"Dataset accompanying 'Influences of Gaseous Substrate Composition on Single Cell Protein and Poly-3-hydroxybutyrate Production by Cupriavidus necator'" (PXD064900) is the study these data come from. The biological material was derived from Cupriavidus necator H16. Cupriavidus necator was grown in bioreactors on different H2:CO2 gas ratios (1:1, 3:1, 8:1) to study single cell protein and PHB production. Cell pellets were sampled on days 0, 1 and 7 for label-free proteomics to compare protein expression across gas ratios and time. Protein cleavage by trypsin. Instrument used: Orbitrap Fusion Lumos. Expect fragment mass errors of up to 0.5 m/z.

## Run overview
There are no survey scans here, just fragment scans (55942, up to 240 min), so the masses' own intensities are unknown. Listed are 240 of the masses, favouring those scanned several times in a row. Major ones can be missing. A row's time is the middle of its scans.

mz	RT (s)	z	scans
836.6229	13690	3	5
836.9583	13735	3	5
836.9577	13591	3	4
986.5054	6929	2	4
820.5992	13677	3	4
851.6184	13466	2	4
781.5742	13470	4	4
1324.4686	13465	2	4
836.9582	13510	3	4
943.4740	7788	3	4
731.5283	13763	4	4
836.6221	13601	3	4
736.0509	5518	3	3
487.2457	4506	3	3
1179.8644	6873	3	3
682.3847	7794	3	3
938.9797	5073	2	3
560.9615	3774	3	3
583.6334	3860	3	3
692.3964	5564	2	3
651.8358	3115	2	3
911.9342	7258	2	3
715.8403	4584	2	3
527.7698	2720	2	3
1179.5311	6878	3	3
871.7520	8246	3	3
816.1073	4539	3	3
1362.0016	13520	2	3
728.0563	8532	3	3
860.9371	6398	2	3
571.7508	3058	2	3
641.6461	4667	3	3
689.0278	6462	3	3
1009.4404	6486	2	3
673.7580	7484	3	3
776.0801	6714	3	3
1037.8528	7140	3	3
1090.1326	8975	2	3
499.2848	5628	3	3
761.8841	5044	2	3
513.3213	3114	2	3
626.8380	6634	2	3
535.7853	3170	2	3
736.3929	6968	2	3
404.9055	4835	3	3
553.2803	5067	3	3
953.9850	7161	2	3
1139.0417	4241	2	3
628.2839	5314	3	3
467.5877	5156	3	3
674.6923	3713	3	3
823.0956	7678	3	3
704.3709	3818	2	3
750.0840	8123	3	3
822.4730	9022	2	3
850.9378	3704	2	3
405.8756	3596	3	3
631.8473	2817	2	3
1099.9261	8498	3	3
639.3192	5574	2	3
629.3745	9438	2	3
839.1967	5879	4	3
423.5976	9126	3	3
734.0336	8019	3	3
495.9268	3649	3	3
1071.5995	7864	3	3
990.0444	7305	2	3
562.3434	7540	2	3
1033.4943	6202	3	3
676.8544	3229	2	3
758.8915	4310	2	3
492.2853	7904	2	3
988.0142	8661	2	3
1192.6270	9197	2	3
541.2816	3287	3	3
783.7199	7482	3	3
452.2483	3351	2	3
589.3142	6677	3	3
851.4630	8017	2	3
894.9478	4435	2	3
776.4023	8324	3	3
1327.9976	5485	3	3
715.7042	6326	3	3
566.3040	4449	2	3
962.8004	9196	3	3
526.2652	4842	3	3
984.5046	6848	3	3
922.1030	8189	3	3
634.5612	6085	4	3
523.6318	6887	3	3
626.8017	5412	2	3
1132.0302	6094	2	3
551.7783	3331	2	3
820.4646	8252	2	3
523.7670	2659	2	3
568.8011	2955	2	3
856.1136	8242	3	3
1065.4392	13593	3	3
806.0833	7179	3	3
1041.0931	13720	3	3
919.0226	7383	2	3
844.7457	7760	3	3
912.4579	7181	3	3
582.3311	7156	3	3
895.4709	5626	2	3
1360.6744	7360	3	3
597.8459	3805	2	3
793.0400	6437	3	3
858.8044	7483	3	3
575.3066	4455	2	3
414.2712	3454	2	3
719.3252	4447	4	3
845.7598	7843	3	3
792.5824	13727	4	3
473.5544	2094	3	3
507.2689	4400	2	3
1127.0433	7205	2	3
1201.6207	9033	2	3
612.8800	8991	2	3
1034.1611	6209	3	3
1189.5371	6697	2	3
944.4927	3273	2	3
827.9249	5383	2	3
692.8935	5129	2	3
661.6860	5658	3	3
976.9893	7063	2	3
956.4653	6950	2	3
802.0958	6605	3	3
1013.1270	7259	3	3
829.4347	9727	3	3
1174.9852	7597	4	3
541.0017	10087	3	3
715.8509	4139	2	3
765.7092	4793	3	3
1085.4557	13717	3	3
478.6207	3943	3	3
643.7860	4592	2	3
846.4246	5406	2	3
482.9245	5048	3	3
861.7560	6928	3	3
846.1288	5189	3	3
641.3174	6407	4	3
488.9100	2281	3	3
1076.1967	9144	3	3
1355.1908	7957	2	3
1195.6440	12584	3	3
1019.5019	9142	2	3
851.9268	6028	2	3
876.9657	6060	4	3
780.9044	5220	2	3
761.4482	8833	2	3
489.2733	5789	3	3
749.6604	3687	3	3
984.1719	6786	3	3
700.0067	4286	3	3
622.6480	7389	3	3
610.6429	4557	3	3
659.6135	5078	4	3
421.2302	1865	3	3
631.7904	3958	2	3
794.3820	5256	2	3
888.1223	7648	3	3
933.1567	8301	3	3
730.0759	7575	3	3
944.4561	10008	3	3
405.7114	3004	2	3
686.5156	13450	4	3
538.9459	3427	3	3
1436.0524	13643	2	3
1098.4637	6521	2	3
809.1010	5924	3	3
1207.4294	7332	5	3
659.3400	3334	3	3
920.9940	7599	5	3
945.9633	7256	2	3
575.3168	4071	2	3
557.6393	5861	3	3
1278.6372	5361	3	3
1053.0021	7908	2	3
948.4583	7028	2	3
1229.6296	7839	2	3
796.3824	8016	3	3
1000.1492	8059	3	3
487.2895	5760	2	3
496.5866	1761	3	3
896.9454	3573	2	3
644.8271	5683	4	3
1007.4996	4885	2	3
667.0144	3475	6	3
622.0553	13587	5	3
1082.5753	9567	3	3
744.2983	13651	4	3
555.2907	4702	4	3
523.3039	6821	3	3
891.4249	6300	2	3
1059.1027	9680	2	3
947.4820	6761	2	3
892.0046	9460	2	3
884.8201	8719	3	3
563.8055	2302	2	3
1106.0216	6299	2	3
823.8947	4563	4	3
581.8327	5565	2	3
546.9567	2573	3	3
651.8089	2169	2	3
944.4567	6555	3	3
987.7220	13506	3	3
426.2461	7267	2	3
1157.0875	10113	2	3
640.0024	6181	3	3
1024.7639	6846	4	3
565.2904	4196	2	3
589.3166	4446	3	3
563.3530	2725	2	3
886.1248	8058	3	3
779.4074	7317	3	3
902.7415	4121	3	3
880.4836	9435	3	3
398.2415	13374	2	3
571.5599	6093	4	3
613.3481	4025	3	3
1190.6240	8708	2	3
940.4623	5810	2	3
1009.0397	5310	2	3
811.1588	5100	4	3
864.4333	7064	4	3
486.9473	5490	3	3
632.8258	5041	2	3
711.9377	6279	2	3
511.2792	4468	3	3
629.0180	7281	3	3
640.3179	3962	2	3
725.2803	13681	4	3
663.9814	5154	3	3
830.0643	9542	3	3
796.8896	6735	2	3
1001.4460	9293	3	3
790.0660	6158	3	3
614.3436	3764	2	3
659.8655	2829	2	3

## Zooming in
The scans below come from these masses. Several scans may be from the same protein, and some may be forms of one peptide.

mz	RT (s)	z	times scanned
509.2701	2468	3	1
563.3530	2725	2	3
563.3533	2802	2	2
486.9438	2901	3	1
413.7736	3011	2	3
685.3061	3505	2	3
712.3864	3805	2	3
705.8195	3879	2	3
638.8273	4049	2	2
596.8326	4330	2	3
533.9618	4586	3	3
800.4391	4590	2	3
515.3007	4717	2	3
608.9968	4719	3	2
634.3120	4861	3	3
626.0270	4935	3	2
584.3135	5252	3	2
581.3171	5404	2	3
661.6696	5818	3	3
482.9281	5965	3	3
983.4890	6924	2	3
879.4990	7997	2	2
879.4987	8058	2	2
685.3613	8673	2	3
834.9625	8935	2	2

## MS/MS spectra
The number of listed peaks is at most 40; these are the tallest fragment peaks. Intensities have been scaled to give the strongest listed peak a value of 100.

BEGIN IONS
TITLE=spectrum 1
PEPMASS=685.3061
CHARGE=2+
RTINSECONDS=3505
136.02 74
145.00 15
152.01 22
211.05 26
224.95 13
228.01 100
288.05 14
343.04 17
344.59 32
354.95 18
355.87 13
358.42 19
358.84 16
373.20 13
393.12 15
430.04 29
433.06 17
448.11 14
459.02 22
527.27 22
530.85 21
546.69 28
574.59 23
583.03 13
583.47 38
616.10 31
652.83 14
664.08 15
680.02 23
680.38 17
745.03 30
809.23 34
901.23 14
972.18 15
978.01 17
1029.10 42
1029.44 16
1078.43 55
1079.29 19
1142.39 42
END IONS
Peak identities: 228.01 (b2); 136.02 (imm. Y); 1142.39 (y10); 1029.10 (y9); 809.23 (y7); 211.05 (b2-NH3); 680.02 (y6); 972.18 (y8); 393.12 (y3)
ID: VQLGYEGDDM[Oxidation]AR - 0.99

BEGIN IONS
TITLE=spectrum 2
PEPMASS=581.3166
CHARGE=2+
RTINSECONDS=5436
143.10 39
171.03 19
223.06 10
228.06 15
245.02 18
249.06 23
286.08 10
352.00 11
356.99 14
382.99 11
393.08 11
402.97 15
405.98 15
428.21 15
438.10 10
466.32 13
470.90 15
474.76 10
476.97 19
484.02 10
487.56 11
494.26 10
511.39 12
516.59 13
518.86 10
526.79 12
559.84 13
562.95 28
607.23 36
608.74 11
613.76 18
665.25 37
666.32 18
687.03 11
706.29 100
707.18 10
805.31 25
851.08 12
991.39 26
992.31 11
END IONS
Peak identities: 706.29 (y6); 143.10 (a2); 991.39 (y9); 805.31 (y7); 171.03 (b2); 428.21 (y4-H2O); 228.06 (b3); 356.99 (b4); 992.31 (y9+i); 707.18 (y6+i); 438.10 (b5-H2O)
ID: GLGEVPYSALR - 0.90

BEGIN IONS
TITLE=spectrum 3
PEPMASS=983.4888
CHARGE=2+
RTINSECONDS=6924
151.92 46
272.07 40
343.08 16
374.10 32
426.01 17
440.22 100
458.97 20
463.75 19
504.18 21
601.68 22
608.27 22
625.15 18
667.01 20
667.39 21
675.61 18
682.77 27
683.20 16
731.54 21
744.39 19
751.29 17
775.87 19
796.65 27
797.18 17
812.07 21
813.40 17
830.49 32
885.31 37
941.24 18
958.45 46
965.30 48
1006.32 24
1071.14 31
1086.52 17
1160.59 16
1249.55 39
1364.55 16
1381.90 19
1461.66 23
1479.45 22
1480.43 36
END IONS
Peak identities: 440.22 (y4); 958.45 (y8); 272.07 (y2); 1249.55 (y10); 374.10 (b3); 830.49 (y7); 682.77 (y11^2); 1461.66 (y12-H2O); 1479.45 (y12); 731.54 (y12-H2O^2); 667.39 (y6); 625.15 (y10^2); 1086.52 (y9); 797.18 (y13^2); 813.40 (y7-NH3); 1364.55 (y11); 343.08 (y3)
ID: [Gln->pyro-Glu]-QYVIDDYKQYNLPAPR - 0.99

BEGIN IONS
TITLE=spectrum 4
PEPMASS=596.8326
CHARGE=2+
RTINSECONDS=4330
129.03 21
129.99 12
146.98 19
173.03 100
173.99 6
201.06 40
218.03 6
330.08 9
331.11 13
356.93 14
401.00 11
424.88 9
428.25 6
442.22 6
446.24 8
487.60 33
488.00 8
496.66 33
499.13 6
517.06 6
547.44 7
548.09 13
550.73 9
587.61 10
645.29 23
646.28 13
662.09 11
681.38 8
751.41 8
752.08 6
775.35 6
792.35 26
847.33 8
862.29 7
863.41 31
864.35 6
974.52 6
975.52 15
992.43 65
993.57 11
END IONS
Peak identities: 173.03 (a2); 992.43 (y9); 201.06 (b2); 496.66 (y9^2); 863.41 (y8); 792.35 (y7); 645.29 (y6); 129.03 (y1-H2O); 146.98 (y1); 975.52 (b9); 548.09 (b5); 331.11 (y3); 993.57 (y9+i); 401.00 (b4); 587.61 (parent-H2O^2); 330.08 (b3); 446.24 (y4); 862.29 (b8); 974.52 (y9-H2O); 499.13 (y5-H2O); 517.06 (y5); 864.35 (y8+i); 428.25 (y4-H2O); 218.03 (y2); 775.35 (y7-NH3)
ID: SIEAFKADLAK - 0.99

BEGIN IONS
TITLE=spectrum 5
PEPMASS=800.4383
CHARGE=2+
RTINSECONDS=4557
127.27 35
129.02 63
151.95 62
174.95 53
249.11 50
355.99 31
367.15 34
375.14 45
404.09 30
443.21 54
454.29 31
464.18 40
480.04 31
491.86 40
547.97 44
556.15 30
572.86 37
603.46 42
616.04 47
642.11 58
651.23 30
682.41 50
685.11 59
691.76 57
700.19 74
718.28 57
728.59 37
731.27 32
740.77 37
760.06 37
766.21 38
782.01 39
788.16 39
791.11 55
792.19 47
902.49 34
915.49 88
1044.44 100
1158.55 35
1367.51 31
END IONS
Peak identities: 1044.44 (y9); 915.49 (y8); 685.11 (b6); 791.11 (parent-H2O^2); 443.21 (b4); 174.95 (y1); 375.14 (y3); 603.46 (y5); 731.27 (y6); 556.15 (b5)
ID: TVQNLEIAKIDAER - 0.99

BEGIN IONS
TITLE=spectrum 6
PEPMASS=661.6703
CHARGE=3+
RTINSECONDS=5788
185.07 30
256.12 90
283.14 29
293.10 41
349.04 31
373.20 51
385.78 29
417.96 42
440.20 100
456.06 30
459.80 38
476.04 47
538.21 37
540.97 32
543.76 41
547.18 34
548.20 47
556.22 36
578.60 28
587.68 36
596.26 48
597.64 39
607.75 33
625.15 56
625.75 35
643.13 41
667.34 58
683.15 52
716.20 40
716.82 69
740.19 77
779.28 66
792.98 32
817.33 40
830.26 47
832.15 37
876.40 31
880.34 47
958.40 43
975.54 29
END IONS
Relative to scan 3, the neutral mass is about 17.03 Da heavier. The peaks in common include that scan's y4, y6, y7, y8, y10^2 and y11^2.
Peak identities: 440.20 (y4); 740.19 (y12^2); 667.34 (y6); 625.15 (y10^2); 683.15 (y11^2); 830.26 (y7); 958.40 (y8); 543.76 (y9^2); 716.20 (b11^2 or b6-H2O)
ID: QYVIDDYKQYNLPAPR - 0.99

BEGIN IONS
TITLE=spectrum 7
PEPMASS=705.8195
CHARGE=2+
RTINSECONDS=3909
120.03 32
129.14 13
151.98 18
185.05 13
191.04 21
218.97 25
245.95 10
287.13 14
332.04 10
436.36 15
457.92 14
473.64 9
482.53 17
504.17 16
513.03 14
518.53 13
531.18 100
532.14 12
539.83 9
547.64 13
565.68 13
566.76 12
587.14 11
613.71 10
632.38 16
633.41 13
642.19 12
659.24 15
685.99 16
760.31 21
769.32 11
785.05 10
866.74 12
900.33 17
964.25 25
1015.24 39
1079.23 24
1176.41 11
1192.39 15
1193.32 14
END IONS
Peak identities: 531.18 (y5); 218.97 (b2); 964.25 (y9); 1079.23 (y10); 760.31 (y7); 191.04 (a2); 482.53 (y9^2); 632.38 (y12^2); 504.17 (b5); 1192.39 (y11); 659.24 (y6); 1193.32 (y11+i); 642.19 (y6-NH3); 532.14 (y5+i); 332.04 (b3); 473.64 (y9-H2O^2)
ID: FALDGM[Oxidation]TQPDGSR - 0.99

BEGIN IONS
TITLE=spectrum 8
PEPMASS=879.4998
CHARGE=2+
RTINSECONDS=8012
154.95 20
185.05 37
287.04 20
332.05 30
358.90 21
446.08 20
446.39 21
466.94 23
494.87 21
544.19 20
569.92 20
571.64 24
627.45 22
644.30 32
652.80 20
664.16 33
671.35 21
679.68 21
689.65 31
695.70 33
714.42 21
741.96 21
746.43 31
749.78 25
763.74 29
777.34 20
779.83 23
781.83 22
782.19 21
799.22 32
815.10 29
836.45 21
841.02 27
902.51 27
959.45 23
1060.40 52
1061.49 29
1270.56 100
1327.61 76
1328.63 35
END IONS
Peak identities: 1270.56 (y14); 1327.61 (y15); 1060.40 (y12); 185.05 (b2); 1328.63 (y15+i); 664.16 (y15^2); 799.22 (b8); 746.43 (y8); 332.05 (b3); 1061.49 (y12+i); 902.51 (y10); 959.45 (y11)
ID: IAFVGPLTGGVSSIGLGGR - 0.90

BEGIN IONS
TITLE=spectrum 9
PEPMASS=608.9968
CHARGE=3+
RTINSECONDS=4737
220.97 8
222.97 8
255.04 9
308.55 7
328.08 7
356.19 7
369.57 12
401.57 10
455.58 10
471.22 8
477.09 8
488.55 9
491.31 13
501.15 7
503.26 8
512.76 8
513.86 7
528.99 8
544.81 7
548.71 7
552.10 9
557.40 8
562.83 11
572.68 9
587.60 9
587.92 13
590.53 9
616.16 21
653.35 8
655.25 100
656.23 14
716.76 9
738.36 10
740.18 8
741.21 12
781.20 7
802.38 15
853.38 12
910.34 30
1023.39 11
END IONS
Peak identities: 655.25 (y6); 910.34 (b10); 802.38 (y7); 656.23 (y6+i); 853.38 (b9); 1023.39 (b11); 401.57 (y7^2); 455.58 (b10^2); 503.26 (b11-H2O^2); 740.18 (b8); 471.22 (b5); 512.76 (b11^2); 328.08 (y6^2); 501.15 (y4); 356.19 (y3-NH3)
ID: AGADRTPALGLM[Oxidation]PGQVVR - 0.90

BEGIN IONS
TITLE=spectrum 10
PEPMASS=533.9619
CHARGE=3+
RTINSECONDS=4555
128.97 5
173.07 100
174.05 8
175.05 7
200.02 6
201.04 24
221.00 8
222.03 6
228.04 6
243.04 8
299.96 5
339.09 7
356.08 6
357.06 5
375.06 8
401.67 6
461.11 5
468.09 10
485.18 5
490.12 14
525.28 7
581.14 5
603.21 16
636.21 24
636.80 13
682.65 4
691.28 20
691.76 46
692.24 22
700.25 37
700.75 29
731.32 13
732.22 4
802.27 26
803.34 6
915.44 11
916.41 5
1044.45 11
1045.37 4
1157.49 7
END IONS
Same neutral mass as scan 5, at another charge and at about the same time. Shared peaks include that scan's y3, y5, y6, y8 and y9.
Peak identities: 173.07 (a2); 700.25 (y12^2); 802.27 (y7); 201.04 (b2); 636.21 (y11^2); 691.28 (y12-H2O^2); 603.21 (y5); 490.12 (y4); 731.32 (y6); 1044.45 (y9); 915.44 (y8); 375.06 (y3); 1157.49 (y10); 401.67 (y7^2); 803.34 (y7+i); 916.41 (y8+i); 732.22 (y6+i); 1045.37 (y9+i)
ID: TVQNLEIAKIDAER - 0.99

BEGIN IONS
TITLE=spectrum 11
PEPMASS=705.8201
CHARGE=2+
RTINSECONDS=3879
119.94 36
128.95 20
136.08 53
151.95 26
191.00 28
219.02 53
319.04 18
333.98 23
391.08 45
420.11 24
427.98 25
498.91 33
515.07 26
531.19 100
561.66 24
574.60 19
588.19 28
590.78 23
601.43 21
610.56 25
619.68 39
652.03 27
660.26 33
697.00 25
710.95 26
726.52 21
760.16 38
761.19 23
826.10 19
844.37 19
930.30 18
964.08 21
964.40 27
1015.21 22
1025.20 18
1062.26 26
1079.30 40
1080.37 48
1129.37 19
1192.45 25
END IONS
The same precursor as scan 7. Shared peaks include scan 7's b2, y5, y7, y9, y10 and y11.
Peak identities: 531.19 (y5); 219.02 (b2); 1079.30 (y10); 760.16 (y7); 191.00 (a2); 964.40 (y9); 1062.26 (y10-NH3); 1192.45 (y11); 697.00 (parent-H2O^2); 761.19 (y7+i); 319.04 (y3)
ID: FALDGM[Oxidation]TQPDGSR - 0.99

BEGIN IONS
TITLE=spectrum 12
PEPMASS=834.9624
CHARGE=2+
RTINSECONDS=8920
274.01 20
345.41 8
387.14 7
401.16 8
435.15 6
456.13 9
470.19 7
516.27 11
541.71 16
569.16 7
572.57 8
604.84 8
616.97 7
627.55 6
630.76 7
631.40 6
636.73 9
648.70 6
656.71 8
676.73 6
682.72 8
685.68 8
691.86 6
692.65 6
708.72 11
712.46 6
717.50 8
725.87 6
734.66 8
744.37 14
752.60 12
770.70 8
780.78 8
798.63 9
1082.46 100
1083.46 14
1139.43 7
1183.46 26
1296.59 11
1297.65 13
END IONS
Peak identities: 1082.46 (y9); 1183.46 (y10); 541.71 (y9^2); 1083.46 (y9+i); 744.37 (y6); 1296.59 (y11); 516.27 (y4); 401.16 (y3); 569.16 (b6-H2O); 631.40 (y5); 648.70 (y11^2)
ID: VSGELTPQILDDLLR - 0.99

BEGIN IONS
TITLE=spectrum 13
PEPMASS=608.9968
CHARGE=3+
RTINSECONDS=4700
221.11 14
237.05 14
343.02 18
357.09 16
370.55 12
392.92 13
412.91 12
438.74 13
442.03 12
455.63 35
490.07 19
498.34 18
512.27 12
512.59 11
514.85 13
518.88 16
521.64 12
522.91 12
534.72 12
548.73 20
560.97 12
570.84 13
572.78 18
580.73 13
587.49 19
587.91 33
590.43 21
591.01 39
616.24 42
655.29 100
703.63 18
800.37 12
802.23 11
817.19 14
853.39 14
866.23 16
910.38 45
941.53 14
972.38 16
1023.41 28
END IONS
The same precursor as scan 9. The peaks in common include scan 9's b9, b10, b10^2, b11, b11^2, y6 and y7.
Peak identities: 655.29 (y6); 910.38 (b10); 455.63 (b10^2); 1023.41 (b11); 972.38 (y9); 853.39 (b9); 370.55 (b8^2); 512.27 (b11^2); 802.23 (y7)
ID: AGADRTPALGLM[Oxidation]PGQVVR - 0.90

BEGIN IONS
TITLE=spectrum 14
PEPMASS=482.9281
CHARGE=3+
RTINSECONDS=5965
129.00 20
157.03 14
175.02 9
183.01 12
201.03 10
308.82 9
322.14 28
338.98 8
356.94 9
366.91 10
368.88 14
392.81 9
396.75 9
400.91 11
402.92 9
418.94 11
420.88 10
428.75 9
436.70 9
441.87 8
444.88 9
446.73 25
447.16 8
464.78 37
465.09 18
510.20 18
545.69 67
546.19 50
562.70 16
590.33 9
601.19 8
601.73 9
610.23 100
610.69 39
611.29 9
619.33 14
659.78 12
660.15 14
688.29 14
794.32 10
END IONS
Peak identities: 610.23 (y10^2); 545.69 (y9^2); 322.14 (y2); 129.00 (b2); 510.20 (y8^2); 660.15 (y11^2); 688.29 (y12^2); 157.03 (y1-H2O); 420.88 (b9^2); 590.33 (y4-NH3); 175.02 (y1); 338.98 (b4-H2O)
ID: AGVEAGEIIREFR - 0.95

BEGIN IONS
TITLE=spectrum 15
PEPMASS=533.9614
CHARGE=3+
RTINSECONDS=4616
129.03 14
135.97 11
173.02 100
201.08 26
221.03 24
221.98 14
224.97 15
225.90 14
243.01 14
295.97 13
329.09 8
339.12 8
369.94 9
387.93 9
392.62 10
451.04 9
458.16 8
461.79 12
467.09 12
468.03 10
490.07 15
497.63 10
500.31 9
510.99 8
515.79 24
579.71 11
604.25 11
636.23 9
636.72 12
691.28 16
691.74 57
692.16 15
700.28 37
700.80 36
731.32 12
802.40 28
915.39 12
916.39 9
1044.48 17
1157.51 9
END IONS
The same neutral mass as scan 5, in a different charge state. Recurring here: that scan's y6, y8 and y9.
Peak identities: 173.02 (a2); 700.28 (y12^2); 802.40 (y7); 201.08 (b2); 1044.48 (y9); 691.28 (y12-H2O^2); 490.07 (y4); 731.32 (y6); 915.39 (y8); 636.72 (y11^2); 579.71 (y10^2); 604.25 (b11-H2O^2); 392.62 (y7-H2O^2); 500.31 (y13^3); 1157.51 (y10); 458.16 (y8^2); 329.09 (b3)
ID: TVQNLEIAKIDAER - 0.99

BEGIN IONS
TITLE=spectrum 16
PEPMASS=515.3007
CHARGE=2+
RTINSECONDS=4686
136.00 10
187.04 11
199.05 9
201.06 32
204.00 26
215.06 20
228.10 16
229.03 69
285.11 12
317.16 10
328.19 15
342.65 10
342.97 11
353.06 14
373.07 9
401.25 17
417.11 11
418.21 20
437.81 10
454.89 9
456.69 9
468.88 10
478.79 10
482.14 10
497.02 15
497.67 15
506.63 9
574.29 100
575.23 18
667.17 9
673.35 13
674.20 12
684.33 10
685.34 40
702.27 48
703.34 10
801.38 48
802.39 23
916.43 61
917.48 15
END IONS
Peak identities: 574.29 (y6); 229.03 (b2); 916.43 (y9); 702.27 (y7); 801.38 (y8); 685.34 (y7-NH3 or a7); 201.06 (a2); 204.00 (y2); 802.39 (y8+i); 418.21 (y4); 575.23 (y6+i); 401.25 (y8^2 or y4-NH3); 328.19 (b3); 917.48 (y9+i); 187.04 (y2-NH3); 317.16 (y3); 703.34 (y7+i); 684.33 (y7-H2O)
ID: IDVQGVTIGK - 0.99

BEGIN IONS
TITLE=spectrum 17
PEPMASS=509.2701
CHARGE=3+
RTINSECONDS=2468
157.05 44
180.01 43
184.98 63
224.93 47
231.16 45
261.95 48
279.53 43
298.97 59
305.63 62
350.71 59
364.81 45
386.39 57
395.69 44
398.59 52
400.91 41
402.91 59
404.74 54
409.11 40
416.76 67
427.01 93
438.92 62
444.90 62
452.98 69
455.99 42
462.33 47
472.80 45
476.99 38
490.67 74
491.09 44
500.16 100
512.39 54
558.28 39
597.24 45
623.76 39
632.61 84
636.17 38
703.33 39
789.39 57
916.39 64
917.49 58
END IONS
Peak identities: 916.39 (y9); 305.63 (b7^2); 398.59 (b9^2 or b13^3); 597.24 (b13^2); 409.11 (y8^2); 558.28 (y5)
ID: SHIGAGSVSGDPKVSK - 0.99

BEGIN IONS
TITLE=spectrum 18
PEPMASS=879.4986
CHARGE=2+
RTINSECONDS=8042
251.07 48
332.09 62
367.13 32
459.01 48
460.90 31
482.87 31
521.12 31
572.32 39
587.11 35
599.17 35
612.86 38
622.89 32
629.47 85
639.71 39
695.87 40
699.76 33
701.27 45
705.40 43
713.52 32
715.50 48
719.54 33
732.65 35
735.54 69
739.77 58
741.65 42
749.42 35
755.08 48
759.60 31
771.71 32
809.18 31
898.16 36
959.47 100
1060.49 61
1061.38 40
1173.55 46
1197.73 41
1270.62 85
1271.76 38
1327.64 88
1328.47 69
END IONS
The same precursor as scan 8. Recurring here: scan 8's b3, y11, y12, y14 and y15.
Peak identities: 959.47 (y11); 1327.64 (y15); 1270.62 (y14); 1328.47 (y15+i); 332.09 (b3); 1060.49 (y12); 1173.55 (y13); 1061.38 (y12+i); 572.32 (y6); 1271.76 (y14+i)
ID: IAFVGPLTGGVSSIGLGGR - 0.90

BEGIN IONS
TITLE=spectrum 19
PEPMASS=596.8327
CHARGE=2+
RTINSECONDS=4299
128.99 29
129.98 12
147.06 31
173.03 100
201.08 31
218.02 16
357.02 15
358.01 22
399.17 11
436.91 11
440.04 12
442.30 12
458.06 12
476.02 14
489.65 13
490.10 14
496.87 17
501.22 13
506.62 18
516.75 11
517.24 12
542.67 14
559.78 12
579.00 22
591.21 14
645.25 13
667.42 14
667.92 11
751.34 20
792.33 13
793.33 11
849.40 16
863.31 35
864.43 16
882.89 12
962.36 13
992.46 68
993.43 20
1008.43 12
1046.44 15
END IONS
Same precursor as scan 4. The peaks in common include scan 4's y1, y2, y5, y6, y7, y8, y9 and y9^2.
Peak identities: 173.03 (a2); 992.46 (y9); 863.31 (y8); 201.08 (b2); 147.06 (y1); 128.99 (y1-H2O); 993.43 (y9+i); 496.87 (y9^2); 218.02 (y2); 864.43 (y8+i); 1046.44 (b10); 792.33 (y7); 645.25 (y6); 517.24 (y5)
ID: SIEAFKADLAK - 0.99

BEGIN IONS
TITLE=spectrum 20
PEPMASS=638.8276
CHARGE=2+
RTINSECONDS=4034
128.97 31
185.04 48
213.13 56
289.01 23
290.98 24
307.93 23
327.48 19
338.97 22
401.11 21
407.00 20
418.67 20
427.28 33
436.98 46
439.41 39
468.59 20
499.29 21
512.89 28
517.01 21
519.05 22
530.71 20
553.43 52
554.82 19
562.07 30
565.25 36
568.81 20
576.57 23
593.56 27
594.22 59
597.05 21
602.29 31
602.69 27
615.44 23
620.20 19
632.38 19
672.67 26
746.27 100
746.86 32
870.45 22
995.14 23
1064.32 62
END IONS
Peak identities: 746.27 (y8); 1064.32 (y12); 213.13 (b2); 185.04 (a2); 289.01 (y3)
ID: VIGGGM[Oxidation]PAAAFGGR - 0.90

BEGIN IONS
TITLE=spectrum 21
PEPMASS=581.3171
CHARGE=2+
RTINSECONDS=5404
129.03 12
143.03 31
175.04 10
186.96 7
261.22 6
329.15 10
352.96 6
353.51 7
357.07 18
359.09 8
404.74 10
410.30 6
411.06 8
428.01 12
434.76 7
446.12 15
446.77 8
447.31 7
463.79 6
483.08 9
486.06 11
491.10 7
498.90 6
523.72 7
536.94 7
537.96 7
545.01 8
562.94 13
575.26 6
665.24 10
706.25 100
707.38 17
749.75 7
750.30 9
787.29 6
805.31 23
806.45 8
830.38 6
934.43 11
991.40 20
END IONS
Same precursor as scan 2. The peaks in common include that scan's b4, y6, y7 and y9.
Peak identities: 706.25 (y6); 143.03 (a2); 805.31 (y7); 991.40 (y9); 357.07 (b4); 707.38 (y6+i); 446.12 (y4); 934.43 (y8); 175.04 (y1); 329.15 (a4); 806.45 (y7+i); 359.09 (y3); 353.51 (y6^2); 787.29 (y7-H2O)
ID: GLGEVPYSALR - 0.99

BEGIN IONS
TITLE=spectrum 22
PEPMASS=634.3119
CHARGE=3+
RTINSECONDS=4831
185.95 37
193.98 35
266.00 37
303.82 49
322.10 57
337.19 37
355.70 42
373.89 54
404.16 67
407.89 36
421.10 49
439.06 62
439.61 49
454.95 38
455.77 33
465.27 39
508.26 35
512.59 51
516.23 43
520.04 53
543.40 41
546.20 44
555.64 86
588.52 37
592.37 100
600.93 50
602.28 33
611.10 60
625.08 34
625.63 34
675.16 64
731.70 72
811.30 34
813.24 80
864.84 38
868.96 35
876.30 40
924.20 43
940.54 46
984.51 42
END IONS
Peak identities: 813.24 (y13^2); 731.70 (y12^2); 675.16 (y11^2); 439.06 (b3); 611.10 (y10^2); 373.89 (y3); 546.20 (y9^2)
ID: M[Oxidation]KYIEEFRDGELAQR - 0.99

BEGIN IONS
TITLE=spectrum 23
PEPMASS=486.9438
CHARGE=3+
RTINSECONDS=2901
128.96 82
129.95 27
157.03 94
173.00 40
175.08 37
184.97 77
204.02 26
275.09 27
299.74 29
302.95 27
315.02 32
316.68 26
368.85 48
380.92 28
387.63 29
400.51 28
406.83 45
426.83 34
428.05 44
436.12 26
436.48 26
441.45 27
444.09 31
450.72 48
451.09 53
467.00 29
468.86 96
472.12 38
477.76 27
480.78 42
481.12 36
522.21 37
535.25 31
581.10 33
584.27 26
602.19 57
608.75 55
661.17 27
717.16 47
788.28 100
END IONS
Peak identities: 608.75 (y12^2); 472.12 (b4); 481.12 (parent-H2O^3); 661.17 (y7); 275.09 (y3); 302.95 (y6^2); 584.27 (b11-NH3^2 or b11-H2O^2)
ID: ELTKVVKGEAEGAK - 0.30

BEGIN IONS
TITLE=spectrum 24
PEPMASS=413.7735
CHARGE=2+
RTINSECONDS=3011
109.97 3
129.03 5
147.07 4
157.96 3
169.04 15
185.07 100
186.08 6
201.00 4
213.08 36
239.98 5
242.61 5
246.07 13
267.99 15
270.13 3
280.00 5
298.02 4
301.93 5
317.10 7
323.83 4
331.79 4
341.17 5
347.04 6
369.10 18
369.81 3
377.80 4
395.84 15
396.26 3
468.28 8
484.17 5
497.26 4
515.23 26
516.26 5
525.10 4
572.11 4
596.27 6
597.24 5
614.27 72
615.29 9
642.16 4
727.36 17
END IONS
Peak identities: 185.07 (a2); 614.27 (y6); 213.08 (b2); 515.23 (y5); 727.36 (y7); 246.07 (y2); 615.29 (y6+i); 317.10 (y3); 596.27 (y6-H2O); 516.26 (y5+i); 129.03 (y1-H2O); 147.07 (y1); 497.26 (y5-H2O)
ID: VIVTPAVK - 0.99

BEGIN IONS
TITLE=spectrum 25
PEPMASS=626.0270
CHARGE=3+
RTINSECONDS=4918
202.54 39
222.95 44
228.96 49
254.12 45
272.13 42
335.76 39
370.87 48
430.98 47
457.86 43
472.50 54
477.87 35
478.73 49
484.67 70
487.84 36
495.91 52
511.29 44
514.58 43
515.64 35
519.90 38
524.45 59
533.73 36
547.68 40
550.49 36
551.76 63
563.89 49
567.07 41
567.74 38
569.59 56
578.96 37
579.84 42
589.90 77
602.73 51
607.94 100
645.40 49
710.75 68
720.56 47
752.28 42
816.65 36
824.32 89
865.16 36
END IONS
Peak identities: no ion series assigned
ID: no peptide assigned

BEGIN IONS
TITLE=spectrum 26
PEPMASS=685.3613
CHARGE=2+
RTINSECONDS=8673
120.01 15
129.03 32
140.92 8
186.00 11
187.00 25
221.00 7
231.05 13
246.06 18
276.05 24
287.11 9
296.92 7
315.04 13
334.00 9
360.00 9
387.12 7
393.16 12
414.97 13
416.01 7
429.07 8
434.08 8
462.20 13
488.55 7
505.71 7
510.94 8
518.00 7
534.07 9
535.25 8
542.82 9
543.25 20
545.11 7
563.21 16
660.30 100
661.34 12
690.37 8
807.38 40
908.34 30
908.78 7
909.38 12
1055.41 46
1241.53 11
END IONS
Peak identities: 660.30 (y6); 1055.41 (y9); 807.38 (y7); 129.03 (b2); 908.34 (y8); 246.06 (y2); 563.21 (y5 or b6); 120.01 (imm. F); 462.20 (b5); 315.04 (b4); 393.16 (y3); 661.34 (y6+i); 186.00 (b3); 1241.53 (y11); 287.11 (a4); 434.08 (a5); 296.92 (b4-H2O); 545.11 (b6-H2O)
ID: GAGEFTFPGLFKV - 0.99

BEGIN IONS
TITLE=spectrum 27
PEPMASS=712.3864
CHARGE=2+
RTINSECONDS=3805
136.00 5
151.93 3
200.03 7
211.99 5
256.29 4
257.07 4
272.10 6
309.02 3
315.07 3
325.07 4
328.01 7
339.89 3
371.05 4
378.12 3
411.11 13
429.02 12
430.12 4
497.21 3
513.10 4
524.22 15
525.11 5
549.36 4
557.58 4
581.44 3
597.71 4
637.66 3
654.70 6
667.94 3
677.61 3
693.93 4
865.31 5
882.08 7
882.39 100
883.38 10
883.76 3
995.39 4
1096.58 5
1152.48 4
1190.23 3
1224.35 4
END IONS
Peak identities: 882.39 (y9); 524.22 (b5-H2O); 411.11 (b4-H2O); 429.02 (b4); 883.38 (y9+i); 200.03 (b2); 328.01 (b3); 865.31 (y9-NH3); 1096.58 (y11); 257.07 (y2-NH3); 371.05 (y3); 995.39 (y10); 430.12 (b4+i)
ID: AQQTIPGGVNSPVR - 0.90

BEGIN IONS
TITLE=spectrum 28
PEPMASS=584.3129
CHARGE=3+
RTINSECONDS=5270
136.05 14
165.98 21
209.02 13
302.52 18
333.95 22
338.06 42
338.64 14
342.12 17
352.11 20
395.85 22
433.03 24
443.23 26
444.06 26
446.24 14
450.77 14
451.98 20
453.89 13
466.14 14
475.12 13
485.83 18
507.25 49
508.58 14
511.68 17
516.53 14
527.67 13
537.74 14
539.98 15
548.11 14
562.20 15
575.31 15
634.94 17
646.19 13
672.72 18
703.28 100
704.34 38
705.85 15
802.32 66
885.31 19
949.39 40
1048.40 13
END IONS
Peak identities: 703.28 (y7 or b7); 802.32 (y8 or b8); 507.25 (b5); 949.39 (y9 or b9); 352.11 (b7^2 or y7^2); 672.72 (b14-H2O^2); 302.52 (b6^2); 575.31 (y5); 446.24 (y4); 466.14 (b9-H2O^2 or y9-H2O^2); 646.19 (y6); 1048.40 (y10 or b10); 209.02 (b2); 475.12 (y9^2 or b9^2)
ID: AHALNPVVM[Oxidation]VGAEGLTR - 0.99

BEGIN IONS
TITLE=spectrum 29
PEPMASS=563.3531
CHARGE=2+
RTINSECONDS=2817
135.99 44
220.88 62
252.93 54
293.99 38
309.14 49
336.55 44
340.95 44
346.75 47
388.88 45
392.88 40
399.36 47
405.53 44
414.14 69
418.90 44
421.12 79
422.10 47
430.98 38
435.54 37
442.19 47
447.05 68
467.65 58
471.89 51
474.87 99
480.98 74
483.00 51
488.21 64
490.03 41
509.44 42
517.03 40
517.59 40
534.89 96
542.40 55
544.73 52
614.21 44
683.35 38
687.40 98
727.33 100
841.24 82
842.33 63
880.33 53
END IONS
Peak identities: 727.33 (y7); 414.14 (y4); 880.33 (b9); 614.21 (y6)
ID: NGKVIVTPAVK - 0.95

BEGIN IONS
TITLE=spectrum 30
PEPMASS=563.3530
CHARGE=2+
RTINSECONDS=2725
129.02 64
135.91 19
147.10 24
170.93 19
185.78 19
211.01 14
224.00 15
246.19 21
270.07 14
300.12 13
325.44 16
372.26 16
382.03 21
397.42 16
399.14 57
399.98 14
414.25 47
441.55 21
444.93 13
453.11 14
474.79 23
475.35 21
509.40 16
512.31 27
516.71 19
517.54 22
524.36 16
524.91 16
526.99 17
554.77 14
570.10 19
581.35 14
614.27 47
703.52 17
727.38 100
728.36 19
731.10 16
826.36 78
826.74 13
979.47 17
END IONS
Same precursor as scan 29, but 2 min earlier. Recurring here: scan 29's y4, y6 and y7.
Peak identities: 727.38 (y7); 826.36 (y8); 129.02 (y1-H2O); 399.14 (b4); 414.25 (y4); 614.27 (y6); 512.31 (b5); 147.10 (y1); 246.19 (y2); 382.03 (b4-NH3); 728.36 (y7+i); 979.47 (b10); 399.98 (b4+i); 300.12 (b3)
ID: NGKVIVTPAVK - 0.99

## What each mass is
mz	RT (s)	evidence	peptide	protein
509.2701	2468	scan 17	SHIGAGSVSGDPKVSK	lysC
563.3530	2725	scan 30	NGKVIVTPAVK	rplC
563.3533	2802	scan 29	NGKVIVTPAVK	rplC
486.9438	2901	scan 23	ELTKVVKGEAEGAK (only a guess)	frr, if the peptide is right
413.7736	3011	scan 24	VIVTPAVK	rplC
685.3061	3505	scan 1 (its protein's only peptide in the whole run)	VQLGYEGDDM[Oxidation]AR	Dienelactone hydrolase family protein (Q0K4U8) (rests on one peptide)
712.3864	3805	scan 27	AQQTIPGGVNSPVR	hemL
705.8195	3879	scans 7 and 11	FALDGM[Oxidation]TQPDGSR	hisH
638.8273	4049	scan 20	VIGGGM[Oxidation]PAAAFGGR	hemL
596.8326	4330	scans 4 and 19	SIEAFKADLAK	frr
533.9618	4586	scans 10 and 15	TVQNLEIAKIDAER	rplC
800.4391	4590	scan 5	TVQNLEIAKIDAER	rplC
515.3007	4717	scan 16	IDVQGVTIGK	rplC
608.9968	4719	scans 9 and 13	AGADRTPALGLM[Oxidation]PGQVVR	hisH
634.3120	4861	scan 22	M[Oxidation]KYIEEFRDGELAQR	hypD
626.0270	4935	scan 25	unlabelled	-
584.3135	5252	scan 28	AHALNPVVM[Oxidation]VGAEGLTR	Predicted RNA-binding protein containing KH domain (Q0K8Y3)
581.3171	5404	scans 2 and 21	GLGEVPYSALR	hypD
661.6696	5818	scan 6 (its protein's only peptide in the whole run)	QYVIDDYKQYNLPAPR	Hypothetical membrane associated protein (Q0KEL4) (rests on one peptide)
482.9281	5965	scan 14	AGVEAGEIIREFR	rplC
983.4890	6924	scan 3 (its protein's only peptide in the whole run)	[Gln->pyro-Glu]-QYVIDDYKQYNLPAPR	Hypothetical membrane associated protein (Q0KEL4) (rests on one peptide)
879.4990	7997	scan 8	IAFVGPLTGGVSSIGLGGR	livK3
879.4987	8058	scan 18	IAFVGPLTGGVSSIGLGGR	livK3
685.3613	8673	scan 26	GAGEFTFPGLFKV	PHG287
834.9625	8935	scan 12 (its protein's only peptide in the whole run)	VSGELTPQILDDLLR	OsmC family peroxiredoxin (Q0K4W8) (rests on one peptide)

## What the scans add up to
- Scans 2, 21 and 22: 2 peptides of Hydrogenase maturation factor HypD (hypD, P31903). These scans cover residues 1-15 and 286-296 of its 379 residues.
- Scans 5, 10, 14, 15, 16, 24, 29 and 30: 5 peptides of Large ribosomal subunit protein uL3 (rplC, Q0K619). These scans cover residues 72-84, 110-119, 174-187 and 201-211 of its 216 residues.
- Scans 7, 9, 11 and 13: 2 peptides of Imidazole glycerol phosphate synthase subunit HisH (hisH, A0AAE6DHJ5). These scans cover residues 98-128 of its 218 residues.
- Scans 20 and 27: 2 peptides of Glutamate-1-semialdehyde 2,1-aminomutase (hemL, Q0KDN9). These scans cover residues 11-24 and 271-284 of its 430 residues.